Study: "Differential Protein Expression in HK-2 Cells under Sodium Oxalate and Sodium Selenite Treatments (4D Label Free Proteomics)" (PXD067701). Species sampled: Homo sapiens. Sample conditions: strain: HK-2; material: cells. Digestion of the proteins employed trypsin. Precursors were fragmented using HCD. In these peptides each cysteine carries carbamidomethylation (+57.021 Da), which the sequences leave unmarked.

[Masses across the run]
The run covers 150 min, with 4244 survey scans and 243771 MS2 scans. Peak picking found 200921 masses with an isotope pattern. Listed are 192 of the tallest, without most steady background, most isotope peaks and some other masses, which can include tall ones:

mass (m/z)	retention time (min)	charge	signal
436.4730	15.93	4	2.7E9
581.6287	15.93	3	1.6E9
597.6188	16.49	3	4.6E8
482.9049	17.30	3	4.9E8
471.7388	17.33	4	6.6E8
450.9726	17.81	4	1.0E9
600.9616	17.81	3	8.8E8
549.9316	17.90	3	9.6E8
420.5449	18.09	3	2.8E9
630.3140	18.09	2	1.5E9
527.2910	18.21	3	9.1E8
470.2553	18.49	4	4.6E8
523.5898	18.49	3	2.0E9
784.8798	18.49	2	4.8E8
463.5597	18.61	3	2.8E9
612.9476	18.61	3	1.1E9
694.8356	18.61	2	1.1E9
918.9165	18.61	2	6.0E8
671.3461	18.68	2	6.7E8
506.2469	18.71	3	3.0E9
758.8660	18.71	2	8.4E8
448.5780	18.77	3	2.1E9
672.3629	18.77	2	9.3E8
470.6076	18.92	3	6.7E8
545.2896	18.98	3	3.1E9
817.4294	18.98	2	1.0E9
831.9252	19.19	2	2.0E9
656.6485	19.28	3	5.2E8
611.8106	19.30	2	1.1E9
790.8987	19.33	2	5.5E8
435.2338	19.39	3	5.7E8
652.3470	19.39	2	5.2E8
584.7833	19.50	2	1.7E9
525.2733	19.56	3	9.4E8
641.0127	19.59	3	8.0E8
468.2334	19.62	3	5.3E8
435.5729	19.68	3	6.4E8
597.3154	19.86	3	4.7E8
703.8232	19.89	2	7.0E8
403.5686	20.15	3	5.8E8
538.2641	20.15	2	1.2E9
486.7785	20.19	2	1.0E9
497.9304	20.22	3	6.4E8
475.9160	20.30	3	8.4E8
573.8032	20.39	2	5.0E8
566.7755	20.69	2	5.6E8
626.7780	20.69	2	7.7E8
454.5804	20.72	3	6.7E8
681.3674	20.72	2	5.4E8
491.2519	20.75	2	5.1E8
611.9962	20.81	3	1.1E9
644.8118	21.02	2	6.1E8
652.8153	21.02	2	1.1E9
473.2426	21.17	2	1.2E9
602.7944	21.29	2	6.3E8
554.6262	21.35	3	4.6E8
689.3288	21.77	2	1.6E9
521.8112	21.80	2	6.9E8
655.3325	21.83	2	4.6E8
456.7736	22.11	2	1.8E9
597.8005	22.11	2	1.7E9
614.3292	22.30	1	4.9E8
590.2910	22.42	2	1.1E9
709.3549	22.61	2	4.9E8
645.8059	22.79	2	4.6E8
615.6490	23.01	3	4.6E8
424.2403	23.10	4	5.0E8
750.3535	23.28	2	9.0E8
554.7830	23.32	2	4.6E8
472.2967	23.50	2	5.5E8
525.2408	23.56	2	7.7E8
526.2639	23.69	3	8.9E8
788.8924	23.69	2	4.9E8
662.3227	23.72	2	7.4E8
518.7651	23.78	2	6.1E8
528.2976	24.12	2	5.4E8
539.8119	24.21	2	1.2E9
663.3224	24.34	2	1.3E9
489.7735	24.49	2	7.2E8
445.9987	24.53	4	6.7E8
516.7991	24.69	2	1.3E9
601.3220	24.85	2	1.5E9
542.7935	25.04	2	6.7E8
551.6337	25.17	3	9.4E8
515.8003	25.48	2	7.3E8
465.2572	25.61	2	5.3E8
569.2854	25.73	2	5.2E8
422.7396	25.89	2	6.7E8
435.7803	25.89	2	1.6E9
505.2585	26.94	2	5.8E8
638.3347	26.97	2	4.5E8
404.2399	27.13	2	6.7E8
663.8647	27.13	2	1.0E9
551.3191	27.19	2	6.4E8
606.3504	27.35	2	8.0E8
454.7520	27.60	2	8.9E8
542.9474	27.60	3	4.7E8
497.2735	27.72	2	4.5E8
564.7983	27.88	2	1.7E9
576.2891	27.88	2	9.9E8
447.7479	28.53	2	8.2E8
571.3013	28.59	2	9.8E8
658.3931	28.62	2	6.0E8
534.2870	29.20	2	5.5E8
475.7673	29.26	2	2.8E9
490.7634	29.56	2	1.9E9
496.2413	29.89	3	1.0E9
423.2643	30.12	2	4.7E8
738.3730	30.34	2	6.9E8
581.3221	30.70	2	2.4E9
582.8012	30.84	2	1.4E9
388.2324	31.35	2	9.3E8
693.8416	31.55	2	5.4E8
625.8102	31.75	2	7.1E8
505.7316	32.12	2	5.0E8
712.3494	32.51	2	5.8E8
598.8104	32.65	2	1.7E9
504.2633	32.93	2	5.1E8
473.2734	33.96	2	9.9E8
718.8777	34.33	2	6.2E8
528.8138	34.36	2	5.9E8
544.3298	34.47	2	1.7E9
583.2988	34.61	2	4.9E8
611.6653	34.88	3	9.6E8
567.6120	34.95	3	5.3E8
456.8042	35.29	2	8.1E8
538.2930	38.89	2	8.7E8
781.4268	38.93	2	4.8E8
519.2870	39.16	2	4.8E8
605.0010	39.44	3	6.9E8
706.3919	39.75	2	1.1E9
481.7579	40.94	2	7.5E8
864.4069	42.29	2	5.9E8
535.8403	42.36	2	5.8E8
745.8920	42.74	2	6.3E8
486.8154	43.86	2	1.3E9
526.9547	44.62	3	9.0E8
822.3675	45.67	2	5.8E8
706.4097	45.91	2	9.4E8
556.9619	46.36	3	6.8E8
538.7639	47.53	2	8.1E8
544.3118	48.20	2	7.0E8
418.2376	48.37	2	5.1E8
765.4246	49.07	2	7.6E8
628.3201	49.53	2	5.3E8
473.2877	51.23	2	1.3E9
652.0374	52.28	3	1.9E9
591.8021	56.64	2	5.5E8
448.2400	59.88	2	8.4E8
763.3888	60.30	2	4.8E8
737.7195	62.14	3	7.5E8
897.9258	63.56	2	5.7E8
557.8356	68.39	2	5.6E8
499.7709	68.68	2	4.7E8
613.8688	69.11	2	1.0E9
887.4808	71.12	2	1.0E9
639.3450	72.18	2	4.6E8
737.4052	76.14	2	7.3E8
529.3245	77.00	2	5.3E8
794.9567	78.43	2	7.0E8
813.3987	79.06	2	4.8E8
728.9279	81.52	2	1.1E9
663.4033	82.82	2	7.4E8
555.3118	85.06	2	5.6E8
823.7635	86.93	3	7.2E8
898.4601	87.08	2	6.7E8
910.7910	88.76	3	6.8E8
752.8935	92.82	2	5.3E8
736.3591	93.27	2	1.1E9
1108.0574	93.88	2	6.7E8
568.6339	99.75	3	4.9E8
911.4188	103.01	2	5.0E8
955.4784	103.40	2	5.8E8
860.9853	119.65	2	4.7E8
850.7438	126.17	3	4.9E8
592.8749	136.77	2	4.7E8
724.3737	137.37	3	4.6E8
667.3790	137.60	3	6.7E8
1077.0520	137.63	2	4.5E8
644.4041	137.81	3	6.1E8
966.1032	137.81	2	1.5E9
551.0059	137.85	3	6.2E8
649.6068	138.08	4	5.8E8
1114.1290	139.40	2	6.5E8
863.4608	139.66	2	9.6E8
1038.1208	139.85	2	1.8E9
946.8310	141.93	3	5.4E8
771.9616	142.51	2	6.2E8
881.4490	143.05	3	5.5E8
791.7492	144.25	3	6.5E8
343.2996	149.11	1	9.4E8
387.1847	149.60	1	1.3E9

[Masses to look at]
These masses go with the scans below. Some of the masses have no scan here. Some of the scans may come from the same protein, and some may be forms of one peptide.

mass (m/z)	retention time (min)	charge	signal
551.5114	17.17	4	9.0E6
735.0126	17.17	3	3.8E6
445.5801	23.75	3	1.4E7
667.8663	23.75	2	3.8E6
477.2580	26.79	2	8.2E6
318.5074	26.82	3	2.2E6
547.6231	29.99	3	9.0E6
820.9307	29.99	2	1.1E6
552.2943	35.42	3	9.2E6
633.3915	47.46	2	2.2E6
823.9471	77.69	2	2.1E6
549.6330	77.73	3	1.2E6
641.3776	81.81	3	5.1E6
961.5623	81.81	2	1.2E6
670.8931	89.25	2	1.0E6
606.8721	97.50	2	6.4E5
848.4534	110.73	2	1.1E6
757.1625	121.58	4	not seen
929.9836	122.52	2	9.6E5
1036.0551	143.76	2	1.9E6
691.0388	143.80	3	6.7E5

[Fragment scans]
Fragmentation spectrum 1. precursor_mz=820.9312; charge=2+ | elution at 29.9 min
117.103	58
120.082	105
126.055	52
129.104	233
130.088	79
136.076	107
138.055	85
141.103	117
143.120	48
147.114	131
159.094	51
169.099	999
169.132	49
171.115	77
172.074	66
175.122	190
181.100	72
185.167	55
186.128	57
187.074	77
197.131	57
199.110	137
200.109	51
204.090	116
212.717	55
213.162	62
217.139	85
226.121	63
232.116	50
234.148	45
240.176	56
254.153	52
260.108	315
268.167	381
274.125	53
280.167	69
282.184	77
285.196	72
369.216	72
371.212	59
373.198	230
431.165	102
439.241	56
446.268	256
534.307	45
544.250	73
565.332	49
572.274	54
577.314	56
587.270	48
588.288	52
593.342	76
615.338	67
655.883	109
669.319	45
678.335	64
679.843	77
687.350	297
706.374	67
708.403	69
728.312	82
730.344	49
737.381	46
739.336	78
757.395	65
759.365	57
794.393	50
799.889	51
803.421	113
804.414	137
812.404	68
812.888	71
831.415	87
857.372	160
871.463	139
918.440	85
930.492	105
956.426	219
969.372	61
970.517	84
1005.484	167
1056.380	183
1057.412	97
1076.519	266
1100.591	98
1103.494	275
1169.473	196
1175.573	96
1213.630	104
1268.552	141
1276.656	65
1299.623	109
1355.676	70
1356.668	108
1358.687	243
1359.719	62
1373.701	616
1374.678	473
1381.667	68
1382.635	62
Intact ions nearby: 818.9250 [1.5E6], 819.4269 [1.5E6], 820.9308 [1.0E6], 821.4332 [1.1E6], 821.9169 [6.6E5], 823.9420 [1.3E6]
Rank 1: PAVPTVASSTDMLHSK [secure]
Source protein: Cytoskeleton-associated protein 5 (CKAP5, Q14008)
Peak assignments:
y1-H2O	129.104
y1-NH3	130.088
a2	141.103
y1	147.114
b2	169.099
y2	234.148
a3	240.176
b3	268.167
internal AVPT	369.216
y3	371.212
b6	565.332
y11(2+)	588.288
y5	615.338
y13-H2O(2+)	678.335
y13(2+)	687.350
y6	730.344
precursor-NH3(2+)	812.404
y7	831.415
y8	918.440
y9	1005.484
y10	1076.519
y11	1175.573
y12	1276.656
y13-H2O	1355.676
y13-NH3	1356.668
y13	1373.701

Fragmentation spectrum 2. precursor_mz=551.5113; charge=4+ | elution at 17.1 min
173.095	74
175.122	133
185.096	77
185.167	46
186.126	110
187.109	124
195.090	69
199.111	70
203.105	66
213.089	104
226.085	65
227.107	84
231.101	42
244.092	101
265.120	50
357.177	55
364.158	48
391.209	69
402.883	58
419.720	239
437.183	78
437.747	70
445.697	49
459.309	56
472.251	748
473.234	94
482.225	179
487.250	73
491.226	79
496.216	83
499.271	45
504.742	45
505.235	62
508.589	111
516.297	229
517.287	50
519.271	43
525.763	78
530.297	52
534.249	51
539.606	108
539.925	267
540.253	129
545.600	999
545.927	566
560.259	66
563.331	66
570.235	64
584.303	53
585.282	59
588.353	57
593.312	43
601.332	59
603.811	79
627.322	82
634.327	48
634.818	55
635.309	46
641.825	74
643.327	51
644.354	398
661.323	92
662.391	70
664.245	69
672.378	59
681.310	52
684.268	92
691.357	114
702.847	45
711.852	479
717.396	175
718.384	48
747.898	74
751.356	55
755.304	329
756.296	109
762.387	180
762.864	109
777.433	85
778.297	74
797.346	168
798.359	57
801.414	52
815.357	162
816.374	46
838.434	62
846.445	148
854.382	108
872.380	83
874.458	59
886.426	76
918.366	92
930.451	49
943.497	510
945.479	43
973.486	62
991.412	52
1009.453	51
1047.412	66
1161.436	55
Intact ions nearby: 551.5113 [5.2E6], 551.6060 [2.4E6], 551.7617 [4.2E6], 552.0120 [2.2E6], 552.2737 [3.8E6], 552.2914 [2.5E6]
Rank 1: SSEHENAYENVPEEEGKVR [secure]
Source protein: PDZK1-interacting protein 1 (PDZK1IP1, Q13113)
Peak assignments:
y1	175.122
y4	459.309
y8(2+)	472.251
y5	588.353
y11-H2O(2+)	634.327
y11-NH3(2+)	634.818
y11(2+)	643.327
b6	684.268
y6	717.396
b7	755.304
y7	846.445
b8	918.366
y8	943.497
b9	1047.412

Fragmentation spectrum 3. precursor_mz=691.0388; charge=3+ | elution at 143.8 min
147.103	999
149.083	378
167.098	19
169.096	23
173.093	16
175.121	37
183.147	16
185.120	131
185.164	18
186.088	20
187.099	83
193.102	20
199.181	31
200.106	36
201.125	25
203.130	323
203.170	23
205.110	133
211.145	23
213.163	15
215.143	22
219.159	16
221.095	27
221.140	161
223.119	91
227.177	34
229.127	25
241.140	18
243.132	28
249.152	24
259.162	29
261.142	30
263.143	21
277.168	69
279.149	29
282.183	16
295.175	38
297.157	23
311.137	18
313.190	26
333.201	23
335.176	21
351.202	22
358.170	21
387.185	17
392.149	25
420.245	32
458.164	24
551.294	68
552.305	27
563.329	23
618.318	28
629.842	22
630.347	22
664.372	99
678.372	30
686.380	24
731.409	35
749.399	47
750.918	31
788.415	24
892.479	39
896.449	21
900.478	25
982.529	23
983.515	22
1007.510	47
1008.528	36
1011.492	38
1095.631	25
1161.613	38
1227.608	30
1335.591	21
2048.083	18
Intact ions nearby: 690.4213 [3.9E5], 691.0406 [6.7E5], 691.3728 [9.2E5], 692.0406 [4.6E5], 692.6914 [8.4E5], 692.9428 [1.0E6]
Rank 1: LLLDEFLGYDDILMSSVK [probable]
Source protein: Membralin (TMEM259, Q4ZIN3)
Peak assignments:
a2	199.181
b2	227.177
y4	420.245
y5	551.294
y6	664.372
b6	731.409
y8	892.479
y9	1007.510
y11	1227.608

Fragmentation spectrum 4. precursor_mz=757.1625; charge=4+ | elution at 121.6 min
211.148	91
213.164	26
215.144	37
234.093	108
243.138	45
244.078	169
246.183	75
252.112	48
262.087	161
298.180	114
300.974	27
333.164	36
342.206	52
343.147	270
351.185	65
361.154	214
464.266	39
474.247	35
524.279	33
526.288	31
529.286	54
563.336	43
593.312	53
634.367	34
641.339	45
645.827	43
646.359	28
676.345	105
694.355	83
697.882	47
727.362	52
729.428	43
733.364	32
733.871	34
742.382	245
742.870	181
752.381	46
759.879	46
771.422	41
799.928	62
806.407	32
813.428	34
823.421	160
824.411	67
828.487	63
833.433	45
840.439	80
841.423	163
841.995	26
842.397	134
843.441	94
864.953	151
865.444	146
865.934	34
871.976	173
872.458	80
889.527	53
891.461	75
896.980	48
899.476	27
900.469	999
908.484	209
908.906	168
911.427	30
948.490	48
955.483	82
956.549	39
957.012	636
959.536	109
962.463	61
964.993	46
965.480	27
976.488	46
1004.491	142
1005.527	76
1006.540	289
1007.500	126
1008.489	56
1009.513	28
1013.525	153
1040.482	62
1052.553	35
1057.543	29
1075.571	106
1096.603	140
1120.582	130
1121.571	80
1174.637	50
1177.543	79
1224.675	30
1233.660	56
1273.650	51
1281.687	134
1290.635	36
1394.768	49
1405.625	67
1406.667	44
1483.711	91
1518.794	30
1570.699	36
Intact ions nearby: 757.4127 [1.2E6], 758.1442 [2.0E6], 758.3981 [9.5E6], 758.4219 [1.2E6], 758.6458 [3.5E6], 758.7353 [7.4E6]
Rank 1: HIAQLAGNSDLILPVPAFNVIN(deam)GGSHAGNK [uncertain]
Source protein: Gamma-enolase (ENO2, P09104), if the peptide is right
Peak assignments:
y5	526.288
b5	563.336
b6	634.367
y8	727.362
y15-H2O(2+)	733.364
y15-NH3(2+)	733.871
y15(2+)	742.382
y17(2+)	840.439
y9	842.397
y18(2+)	896.980
y10	955.483
b10	1007.500
b11	1120.582
b12	1233.660
y15	1483.711

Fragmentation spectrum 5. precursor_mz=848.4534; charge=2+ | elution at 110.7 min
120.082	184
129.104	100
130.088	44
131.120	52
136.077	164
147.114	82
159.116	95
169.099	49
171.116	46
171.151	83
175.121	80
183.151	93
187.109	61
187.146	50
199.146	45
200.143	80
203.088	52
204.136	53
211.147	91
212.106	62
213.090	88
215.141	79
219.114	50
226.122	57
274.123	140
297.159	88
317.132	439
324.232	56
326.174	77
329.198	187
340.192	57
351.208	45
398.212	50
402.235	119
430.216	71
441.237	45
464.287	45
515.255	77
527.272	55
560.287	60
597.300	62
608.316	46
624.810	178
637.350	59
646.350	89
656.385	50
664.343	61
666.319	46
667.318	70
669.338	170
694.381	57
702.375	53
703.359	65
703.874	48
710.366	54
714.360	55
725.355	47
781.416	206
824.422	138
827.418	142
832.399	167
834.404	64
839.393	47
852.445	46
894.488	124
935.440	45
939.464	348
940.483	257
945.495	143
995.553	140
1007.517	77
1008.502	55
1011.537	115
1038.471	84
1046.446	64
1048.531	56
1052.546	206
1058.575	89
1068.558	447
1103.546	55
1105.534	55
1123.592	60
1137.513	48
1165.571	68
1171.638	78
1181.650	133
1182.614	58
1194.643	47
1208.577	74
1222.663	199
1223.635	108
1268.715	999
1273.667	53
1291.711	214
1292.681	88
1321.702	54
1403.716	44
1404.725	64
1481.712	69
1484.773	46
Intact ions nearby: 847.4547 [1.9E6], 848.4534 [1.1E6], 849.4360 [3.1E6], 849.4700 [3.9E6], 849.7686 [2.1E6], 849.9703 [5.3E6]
Rank 1: ITGDQLGALYQDFVR [secure]
Source protein: Gamma-enolase (ENO2, P09104)
Peak assignments:
imm F	120.082
imm Y	136.077
y1	175.121
a2	187.146
b2	215.141
b5	515.255
y11-H2O(2+)	646.350
y5	664.343
y12-H2O(2+)	703.874
y6	827.418
b9-NH3	852.445
y7	940.483
y8	1011.537
y9	1068.558
y10	1181.650
y11-H2O	1291.711
y11-NH3	1292.681
y13	1481.712

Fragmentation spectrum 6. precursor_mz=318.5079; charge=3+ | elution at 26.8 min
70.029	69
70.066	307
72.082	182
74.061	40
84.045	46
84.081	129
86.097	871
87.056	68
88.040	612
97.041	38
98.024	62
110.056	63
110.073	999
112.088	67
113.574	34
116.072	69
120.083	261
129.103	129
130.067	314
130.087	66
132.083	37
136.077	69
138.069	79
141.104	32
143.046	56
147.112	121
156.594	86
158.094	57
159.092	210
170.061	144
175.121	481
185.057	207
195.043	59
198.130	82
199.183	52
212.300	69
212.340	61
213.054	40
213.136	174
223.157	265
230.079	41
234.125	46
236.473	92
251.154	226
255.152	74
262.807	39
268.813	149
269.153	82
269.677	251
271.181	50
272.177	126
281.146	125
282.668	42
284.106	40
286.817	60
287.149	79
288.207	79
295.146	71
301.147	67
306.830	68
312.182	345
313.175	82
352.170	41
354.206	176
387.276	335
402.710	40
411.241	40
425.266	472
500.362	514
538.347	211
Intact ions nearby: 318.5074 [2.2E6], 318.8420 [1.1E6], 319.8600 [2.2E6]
Rank 1: DNWILHR [probable]
Source protein: Cyclin-dependent kinase 11B (CDK11B, P21127) (or a close relative)
Peak assignments:
imm L/I	86.097
imm N	87.056
a1	88.040
imm H	110.073
imm R-NH3	112.088
y2(2+)	156.594
y1-NH3	158.094
imm W	159.092
y1	175.121
b2-NH3	213.054
y3(2+)	213.136
internal LH-CO	223.157
b2	230.079
internal LH	251.154
y4(2+)	269.677
y2	312.182
y5-NH3(2+)	354.206
y3	425.266
y4	538.347

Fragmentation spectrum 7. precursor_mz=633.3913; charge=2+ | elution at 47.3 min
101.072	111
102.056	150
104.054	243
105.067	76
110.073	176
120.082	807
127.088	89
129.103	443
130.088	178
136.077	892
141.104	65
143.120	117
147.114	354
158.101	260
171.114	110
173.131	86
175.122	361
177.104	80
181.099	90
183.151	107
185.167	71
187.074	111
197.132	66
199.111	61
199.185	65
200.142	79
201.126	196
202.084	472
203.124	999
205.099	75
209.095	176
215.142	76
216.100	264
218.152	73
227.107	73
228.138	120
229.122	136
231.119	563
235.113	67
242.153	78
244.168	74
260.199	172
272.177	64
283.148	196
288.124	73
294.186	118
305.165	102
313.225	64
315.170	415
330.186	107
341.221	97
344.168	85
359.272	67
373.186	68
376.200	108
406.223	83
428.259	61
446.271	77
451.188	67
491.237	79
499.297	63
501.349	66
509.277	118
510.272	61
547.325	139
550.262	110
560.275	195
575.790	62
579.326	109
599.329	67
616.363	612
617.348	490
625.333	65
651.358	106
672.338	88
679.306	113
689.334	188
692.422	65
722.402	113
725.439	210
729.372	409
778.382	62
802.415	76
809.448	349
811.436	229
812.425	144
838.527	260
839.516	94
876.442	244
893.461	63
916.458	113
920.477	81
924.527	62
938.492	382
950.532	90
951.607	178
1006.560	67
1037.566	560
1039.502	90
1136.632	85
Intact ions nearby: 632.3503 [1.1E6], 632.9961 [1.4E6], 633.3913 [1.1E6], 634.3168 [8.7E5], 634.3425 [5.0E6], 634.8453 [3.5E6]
Rank 1: SNLLLSHAGILK [secure]
Source protein: Cyclin-dependent kinase 11B (CDK11B, P21127) (or a close relative)
Peak assignments:
imm H	110.073
y1-H2O	129.103
y1-NH3	130.088
y1	147.114
b2	202.084
y2	260.199
b3	315.170
b4	428.259
y5	501.349
y7	725.439
y8	838.527
y9	951.607

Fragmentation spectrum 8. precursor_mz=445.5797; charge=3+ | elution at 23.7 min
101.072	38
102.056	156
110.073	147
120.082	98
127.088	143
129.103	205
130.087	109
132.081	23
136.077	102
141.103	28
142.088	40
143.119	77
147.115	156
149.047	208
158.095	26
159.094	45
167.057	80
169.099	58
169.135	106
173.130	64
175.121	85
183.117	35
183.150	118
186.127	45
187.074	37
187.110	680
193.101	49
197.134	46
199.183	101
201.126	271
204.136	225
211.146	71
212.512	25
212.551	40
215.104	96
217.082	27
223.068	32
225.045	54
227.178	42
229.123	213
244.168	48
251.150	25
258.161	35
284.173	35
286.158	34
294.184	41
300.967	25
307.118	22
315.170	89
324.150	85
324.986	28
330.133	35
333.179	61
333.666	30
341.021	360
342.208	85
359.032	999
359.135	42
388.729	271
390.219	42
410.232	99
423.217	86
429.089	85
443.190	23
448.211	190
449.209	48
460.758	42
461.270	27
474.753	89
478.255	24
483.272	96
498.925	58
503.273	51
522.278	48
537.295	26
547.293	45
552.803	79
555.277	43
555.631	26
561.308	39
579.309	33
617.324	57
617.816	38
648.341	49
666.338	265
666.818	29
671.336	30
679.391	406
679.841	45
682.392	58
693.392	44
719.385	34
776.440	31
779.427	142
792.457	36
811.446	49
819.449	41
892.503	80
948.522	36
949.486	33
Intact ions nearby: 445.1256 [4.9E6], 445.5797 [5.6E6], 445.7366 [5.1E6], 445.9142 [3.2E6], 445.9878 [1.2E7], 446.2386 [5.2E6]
Rank 1: DVDILISGHTHK [probable]
Source protein: Vacuolar protein sorting-associated protein 29 (VPS29, Q9UBQ0)
Peak assignments:
imm H	110.073
y1-H2O	129.103
y1-NH3	130.087
y1	147.115
a2	187.110
b2	215.104
y2	284.173
b3	330.133
y6(2+)	333.666
internal DIL	342.208
y7(2+)	390.219
y4	522.278
y5	579.309
y6	666.338
y7	779.427
y8	892.503

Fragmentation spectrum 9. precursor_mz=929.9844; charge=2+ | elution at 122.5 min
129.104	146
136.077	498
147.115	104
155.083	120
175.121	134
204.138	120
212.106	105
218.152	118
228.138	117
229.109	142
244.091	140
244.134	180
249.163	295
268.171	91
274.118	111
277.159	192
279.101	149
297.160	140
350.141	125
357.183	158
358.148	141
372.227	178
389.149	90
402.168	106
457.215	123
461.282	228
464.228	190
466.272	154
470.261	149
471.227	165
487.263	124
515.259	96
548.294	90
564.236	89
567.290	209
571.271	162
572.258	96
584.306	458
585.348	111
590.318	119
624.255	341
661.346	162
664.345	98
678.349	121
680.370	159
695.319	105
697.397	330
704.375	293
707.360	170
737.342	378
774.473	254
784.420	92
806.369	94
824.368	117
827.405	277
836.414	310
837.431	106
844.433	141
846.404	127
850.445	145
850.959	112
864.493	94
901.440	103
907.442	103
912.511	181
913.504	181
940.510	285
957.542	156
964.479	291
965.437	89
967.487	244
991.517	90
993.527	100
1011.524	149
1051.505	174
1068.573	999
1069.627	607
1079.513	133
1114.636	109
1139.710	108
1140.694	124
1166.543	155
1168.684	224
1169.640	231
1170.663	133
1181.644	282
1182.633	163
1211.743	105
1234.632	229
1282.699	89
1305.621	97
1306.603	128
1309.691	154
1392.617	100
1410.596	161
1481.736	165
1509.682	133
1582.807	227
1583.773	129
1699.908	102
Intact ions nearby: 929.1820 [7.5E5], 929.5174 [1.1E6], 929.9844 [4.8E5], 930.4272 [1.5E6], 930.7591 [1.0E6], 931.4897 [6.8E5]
Against scan 5, the neutral mass is about 163.06 Da heavier. The peaks in common include that scan's y1, y5, y6, y8, y9, y10 and y13.
Rank 1: YITGDQLGALYQDFVR [secure]
Source protein: Gamma-enolase (ENO2, P09104)
Peak assignments:
imm Y	136.077
y1	175.121
a2	249.163
b2	277.159
y5	664.345
y6	827.405
b9-H2O	901.440
y7	940.510
y8-H2O	993.527
y8	1011.524
y9-NH3	1051.505
y9	1068.573
y10	1181.644
y11	1309.691
y13	1481.736
y14	1582.807

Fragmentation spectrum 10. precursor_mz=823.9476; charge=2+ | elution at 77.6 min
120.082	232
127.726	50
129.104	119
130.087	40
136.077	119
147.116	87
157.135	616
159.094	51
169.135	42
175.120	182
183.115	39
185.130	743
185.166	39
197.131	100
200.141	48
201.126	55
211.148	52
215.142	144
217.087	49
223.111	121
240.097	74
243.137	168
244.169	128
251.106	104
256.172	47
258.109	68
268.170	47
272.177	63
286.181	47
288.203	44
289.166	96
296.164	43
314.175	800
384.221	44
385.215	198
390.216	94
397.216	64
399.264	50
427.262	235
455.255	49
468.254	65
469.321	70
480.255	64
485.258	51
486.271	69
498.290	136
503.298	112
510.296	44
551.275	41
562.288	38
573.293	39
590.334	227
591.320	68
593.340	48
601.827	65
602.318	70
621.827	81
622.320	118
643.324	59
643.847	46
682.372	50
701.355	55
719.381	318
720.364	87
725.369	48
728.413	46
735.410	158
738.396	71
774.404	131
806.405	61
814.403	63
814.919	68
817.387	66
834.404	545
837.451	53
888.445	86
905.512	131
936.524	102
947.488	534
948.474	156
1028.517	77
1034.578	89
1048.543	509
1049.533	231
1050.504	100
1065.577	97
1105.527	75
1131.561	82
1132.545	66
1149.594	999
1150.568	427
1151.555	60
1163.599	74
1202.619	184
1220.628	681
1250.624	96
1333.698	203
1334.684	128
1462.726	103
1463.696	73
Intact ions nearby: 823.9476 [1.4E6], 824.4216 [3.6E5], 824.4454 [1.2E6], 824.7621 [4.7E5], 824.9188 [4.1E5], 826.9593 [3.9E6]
Rank 1: AIELATTLDESLTNR [secure]
Source protein: N-alpha-acetyltransferase 15, NatA auxiliary subunit (NAA15, Q9BXJ9)
Peak assignments:
a2	157.135
y1	175.120
internal SL-H2O	183.115
b2	185.130
internal TL-H2O	197.131
internal SL	201.126
internal TL	215.142
internal IE	243.137
a3	286.181
y2	289.166
b3-H2O	296.164
b3	314.175
y3	390.216
a4	399.264
b4	427.262
y4-NH3	486.271
b5	498.290
y4	503.298
y5-NH3	573.293
y5	590.334
b7-H2O	682.372
y6-H2O	701.355
y6	719.381
precursor-H2O(2+)	814.919
y7-NH3	817.387
y7	834.404
y8	947.488
y9	1048.543
y10-H2O	1131.561
y10-NH3	1132.545
y10	1149.594
y11-H2O	1202.619
y11	1220.628
y12	1333.698
y13	1462.726

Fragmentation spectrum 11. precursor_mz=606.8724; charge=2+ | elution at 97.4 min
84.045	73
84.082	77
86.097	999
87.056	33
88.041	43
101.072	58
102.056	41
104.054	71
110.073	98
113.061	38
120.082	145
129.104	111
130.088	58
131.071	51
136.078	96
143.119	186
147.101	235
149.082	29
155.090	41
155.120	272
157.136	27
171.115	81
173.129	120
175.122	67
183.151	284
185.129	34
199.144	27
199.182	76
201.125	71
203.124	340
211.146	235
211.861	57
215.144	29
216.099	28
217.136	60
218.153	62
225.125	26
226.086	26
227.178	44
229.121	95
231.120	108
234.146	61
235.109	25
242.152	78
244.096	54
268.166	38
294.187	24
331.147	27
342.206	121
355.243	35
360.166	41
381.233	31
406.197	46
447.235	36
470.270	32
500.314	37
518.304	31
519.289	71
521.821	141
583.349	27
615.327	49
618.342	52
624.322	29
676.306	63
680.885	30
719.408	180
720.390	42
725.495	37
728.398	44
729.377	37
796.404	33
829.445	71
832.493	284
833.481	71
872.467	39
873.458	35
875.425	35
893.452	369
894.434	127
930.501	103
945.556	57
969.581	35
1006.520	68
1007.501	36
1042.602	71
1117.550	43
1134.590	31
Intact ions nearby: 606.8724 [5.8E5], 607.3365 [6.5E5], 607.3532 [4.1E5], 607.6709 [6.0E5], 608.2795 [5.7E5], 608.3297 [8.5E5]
Rank 1: GIPIITVLGDSK [favoured]
Source protein: Cytoskeleton-associated protein 5 (CKAP5, Q14008), if the peptide is right
Peak assignments:
imm K-NH3	84.082
imm L/I	86.097
imm D	88.041
y1-H2O	129.104
y1-NH3	130.088
a2	143.119
b2	171.115
y2	234.146
b3	268.166
y4	406.197
y5	519.289
y10(2+)	521.821
y6	618.342
y7	719.408
y8	832.493
y9	945.556
y10	1042.602

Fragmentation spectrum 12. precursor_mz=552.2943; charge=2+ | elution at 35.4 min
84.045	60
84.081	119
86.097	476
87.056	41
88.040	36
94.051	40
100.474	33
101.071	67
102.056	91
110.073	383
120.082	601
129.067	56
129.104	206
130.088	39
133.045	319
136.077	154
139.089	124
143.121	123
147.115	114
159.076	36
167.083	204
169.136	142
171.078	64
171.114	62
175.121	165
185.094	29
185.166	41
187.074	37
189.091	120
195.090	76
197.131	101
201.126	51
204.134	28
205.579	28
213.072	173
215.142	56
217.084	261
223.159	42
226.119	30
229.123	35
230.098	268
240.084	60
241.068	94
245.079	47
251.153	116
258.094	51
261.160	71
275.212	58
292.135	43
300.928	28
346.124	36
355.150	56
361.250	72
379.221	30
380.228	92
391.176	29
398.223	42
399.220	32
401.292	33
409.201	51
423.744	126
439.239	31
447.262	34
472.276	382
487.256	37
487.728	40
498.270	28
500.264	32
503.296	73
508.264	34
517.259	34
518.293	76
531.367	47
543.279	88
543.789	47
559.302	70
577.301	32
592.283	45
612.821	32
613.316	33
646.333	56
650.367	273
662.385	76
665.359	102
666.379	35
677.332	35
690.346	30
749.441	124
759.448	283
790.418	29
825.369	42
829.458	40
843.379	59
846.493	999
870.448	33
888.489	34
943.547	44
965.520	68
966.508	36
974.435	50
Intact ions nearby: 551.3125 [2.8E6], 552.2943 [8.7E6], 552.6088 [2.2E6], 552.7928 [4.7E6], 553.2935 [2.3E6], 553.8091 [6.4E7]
Rank 1: CPPVFNTLR [secure]
Source protein: N-alpha-acetyltransferase 15, NatA auxiliary subunit (NAA15, Q9BXJ9)
Peak assignments:
imm L/I	86.097
imm N	87.056
imm F	120.082
a1	133.045
internal PV-CO	169.136
y1	175.121
internal PV	197.131
internal TL	215.142
a2	230.098
b2-H2O	240.084
b2	258.094
b3	355.150
y7(2+)	423.744
y8(2+)	472.276
y4	503.296
precursor-H2O(2+)	543.279
precursor-NH3(2+)	543.789
y5	650.367
y6	749.441
y7-NH3	829.458
y7	846.493
y8	943.547

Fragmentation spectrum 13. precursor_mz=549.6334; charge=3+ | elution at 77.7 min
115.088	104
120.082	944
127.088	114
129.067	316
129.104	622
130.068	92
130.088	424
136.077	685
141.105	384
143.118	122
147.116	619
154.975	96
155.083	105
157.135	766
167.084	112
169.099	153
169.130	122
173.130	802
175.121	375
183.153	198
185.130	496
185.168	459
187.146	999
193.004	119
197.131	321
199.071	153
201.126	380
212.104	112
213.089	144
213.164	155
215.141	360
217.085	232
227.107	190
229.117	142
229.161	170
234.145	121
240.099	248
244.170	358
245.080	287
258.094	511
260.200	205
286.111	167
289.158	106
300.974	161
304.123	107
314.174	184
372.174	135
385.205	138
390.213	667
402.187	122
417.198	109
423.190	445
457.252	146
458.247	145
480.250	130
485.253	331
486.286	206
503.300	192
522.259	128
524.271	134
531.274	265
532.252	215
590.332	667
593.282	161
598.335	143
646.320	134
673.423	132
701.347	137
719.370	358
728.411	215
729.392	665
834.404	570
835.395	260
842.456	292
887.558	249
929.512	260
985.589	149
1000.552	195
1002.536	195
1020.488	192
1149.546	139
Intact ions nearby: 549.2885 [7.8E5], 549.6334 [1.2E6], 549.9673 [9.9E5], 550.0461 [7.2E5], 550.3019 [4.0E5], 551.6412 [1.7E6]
The same neutral mass as scan 10, in a different charge state and at about the same time. The peaks in common include that scan's b2, b3, y1, y3, y4, y5, y6 and y7.
Rank 1: AIELATTLDESLTNR [secure]
Source protein: N-alpha-acetyltransferase 15, NatA auxiliary subunit (NAA15, Q9BXJ9)
Peak assignments:
a2	157.135
y1	175.121
b2	185.130
b3	314.174
y3	390.213
y4	503.300
y5	590.332
y6	719.370
y7	834.404

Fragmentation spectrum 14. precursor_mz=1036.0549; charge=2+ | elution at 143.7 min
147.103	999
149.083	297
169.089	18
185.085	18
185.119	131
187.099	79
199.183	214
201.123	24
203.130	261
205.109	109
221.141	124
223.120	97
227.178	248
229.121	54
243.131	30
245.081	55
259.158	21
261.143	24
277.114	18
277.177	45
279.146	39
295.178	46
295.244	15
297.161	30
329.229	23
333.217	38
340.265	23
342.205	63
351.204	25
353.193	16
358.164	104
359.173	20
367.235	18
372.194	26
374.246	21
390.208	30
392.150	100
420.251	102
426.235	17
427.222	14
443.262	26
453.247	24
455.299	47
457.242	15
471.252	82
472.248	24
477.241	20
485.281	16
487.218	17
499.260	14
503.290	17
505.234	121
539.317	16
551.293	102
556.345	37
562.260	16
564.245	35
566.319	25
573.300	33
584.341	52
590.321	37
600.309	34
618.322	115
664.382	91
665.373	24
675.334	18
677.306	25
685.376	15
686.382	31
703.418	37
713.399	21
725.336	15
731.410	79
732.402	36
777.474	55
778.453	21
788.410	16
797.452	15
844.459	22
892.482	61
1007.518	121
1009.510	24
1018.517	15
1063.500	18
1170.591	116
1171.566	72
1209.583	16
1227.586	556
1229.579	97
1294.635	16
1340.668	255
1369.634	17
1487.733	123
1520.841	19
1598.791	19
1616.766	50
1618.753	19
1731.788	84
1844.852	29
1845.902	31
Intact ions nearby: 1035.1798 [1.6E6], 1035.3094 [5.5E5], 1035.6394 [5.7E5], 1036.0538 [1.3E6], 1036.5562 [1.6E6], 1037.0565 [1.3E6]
Same neutral mass as scan 3, in a different charge state and at about the same time. The peaks in common include scan 3's b2, b6, y4, y5, y6, y8, y9 and y11.
Rank 1: LLLDEFLGYDDILMSSVK [secure]
Source protein: Membralin (TMEM259, Q4ZIN3)
Peak assignments:
a2	199.183
b2	227.178
y3	333.217
b3	340.265
internal LLD	342.205
internal LDE	358.164
internal EFL-H2O	372.194
internal EFL	390.208
internal DEF	392.150
y4	420.251
b4	455.299
internal LLDE	471.252
internal LDEF	505.234
y5	551.293
b5-H2O	566.319
b5	584.341
y6	664.382
b6-H2O	713.399
b6	731.410
y7	777.474
y8	892.482
y9	1007.518
y10	1170.591
y11-H2O	1209.583
y11	1227.586
b11	1294.635
y12	1340.668
y13	1487.733
y14-H2O	1598.791
y14	1616.766
y15	1731.788

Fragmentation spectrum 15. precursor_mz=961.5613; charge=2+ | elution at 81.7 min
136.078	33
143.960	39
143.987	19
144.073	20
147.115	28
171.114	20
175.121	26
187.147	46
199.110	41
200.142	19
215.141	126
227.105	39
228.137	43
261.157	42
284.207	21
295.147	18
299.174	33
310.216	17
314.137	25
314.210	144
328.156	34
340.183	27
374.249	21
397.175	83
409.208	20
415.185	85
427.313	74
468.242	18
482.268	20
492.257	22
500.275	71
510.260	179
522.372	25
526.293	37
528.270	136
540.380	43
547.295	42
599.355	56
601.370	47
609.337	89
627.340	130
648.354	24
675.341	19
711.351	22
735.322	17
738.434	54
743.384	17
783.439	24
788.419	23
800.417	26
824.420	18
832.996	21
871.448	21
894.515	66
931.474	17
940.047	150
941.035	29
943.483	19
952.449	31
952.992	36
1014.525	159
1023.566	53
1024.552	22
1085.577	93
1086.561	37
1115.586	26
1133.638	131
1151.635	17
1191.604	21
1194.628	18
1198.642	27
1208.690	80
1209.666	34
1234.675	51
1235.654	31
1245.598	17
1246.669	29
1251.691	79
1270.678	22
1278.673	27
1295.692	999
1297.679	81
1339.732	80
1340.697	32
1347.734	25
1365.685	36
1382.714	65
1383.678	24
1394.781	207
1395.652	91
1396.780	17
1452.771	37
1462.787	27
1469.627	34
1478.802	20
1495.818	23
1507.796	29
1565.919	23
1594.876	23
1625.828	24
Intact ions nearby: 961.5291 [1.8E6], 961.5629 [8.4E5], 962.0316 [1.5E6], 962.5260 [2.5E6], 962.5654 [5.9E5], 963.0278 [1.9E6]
Rank 1: TLVLLMGK(carb)EGVHGGLINK [probable]
Source protein: Profilin-1 (PFN1, P07737)
Peak assignments:
y1	147.115
a2	187.147
b2	215.141
y2	261.157
b3	314.210
y3	374.249
b5-H2O	522.372
b5	540.380
y6	601.370
y7	738.434
y9	894.515
y10	1023.566
y12-NH3	1234.675
y12	1251.691
y13	1382.714
y14-NH3	1478.802
y14	1495.818

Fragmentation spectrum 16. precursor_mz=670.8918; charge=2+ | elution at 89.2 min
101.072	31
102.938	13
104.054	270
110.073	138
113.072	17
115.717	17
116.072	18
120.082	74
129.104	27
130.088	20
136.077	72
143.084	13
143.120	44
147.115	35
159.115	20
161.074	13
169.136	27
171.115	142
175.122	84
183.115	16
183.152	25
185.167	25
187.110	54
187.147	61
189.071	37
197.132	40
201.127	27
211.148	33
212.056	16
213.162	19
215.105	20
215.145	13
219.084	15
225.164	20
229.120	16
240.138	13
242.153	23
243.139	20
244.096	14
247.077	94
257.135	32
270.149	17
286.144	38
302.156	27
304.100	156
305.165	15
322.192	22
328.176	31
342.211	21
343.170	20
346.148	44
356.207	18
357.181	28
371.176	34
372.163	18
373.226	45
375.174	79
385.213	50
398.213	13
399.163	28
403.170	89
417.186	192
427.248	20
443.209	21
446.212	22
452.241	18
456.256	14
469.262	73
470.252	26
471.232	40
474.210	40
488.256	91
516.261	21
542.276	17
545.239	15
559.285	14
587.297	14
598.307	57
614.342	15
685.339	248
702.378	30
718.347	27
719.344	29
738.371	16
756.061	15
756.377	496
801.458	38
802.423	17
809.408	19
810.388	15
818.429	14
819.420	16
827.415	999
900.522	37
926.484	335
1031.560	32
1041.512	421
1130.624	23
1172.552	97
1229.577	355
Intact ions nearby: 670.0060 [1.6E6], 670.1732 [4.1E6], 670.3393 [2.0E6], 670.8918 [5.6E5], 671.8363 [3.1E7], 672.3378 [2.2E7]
Rank 1: IPVMVVTLDPTR [favoured]
Source protein: Membralin (TMEM259, Q4ZIN3), if the peptide is right
Peak assignments:
imm M	104.054
y1	175.122
a2	183.152
b2	211.148
y3	373.226
y4-NH3	471.232
y4	488.256
y11(2+)	614.342
y6-NH3	685.339
y6	702.378
y7	801.458
y8	900.522
y9	1031.560
y10	1130.624

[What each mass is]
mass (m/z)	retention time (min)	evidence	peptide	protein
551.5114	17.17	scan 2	SSEHENAYENVPEEEGKVR	PDZK1IP1
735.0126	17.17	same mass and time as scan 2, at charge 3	SSEHENAYENVPEEEGKVR	PDZK1IP1
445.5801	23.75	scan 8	DVDILISGHTHK	VPS29
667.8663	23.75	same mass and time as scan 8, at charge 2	DVDILISGHTHK	VPS29
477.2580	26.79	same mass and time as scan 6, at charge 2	DNWILHR	CDK11B (or a close relative)
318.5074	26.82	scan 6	DNWILHR	CDK11B (or a close relative)
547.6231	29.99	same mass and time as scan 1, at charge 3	PAVPTVASSTDMLHSK	CKAP5
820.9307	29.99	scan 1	PAVPTVASSTDMLHSK	CKAP5
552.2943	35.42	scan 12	CPPVFNTLR	NAA15
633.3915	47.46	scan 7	SNLLLSHAGILK	CDK11B (or a close relative)
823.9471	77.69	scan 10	AIELATTLDESLTNR	NAA15
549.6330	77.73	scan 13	AIELATTLDESLTNR	NAA15
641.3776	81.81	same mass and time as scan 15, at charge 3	TLVLLMGK(carb)EGVHGGLINK	PFN1
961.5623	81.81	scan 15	TLVLLMGK(carb)EGVHGGLINK	PFN1
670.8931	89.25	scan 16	IPVMVVTLDPTR (uncertain)	TMEM259, if the peptide is right
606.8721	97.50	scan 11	GIPIITVLGDSK (uncertain)	CKAP5, if the peptide is right
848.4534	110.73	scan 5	ITGDQLGALYQDFVR	ENO2
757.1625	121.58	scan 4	HIAQLAGNSDLILPVPAFNVIN(deam)GGSHAGNK (uncertain)	ENO2, if the peptide is right
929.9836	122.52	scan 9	YITGDQLGALYQDFVR	ENO2
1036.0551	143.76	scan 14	LLLDEFLGYDDILMSSVK	TMEM259
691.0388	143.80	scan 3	LLLDEFLGYDDILMSSVK	TMEM259

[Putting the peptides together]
- Scans 5 and 9: 2 peptides of Gamma-enolase (ENO2, P09104). These scans cover residues 270-285 of its 434 residues. Scan 4 may belong here too.
- Scans 6 and 7: 2 peptides of Cyclin-dependent kinase 11B (CDK11B, P21127). These scans cover residues 555-561 and 566-577 of its 795 residues. Each could also come from a close relative.
- Scans 10, 12 and 13: 2 peptides of N-alpha-acetyltransferase 15, NatA auxiliary subunit (NAA15, Q9BXJ9). These scans cover residues 322-330 and 783-797 of its 866 residues.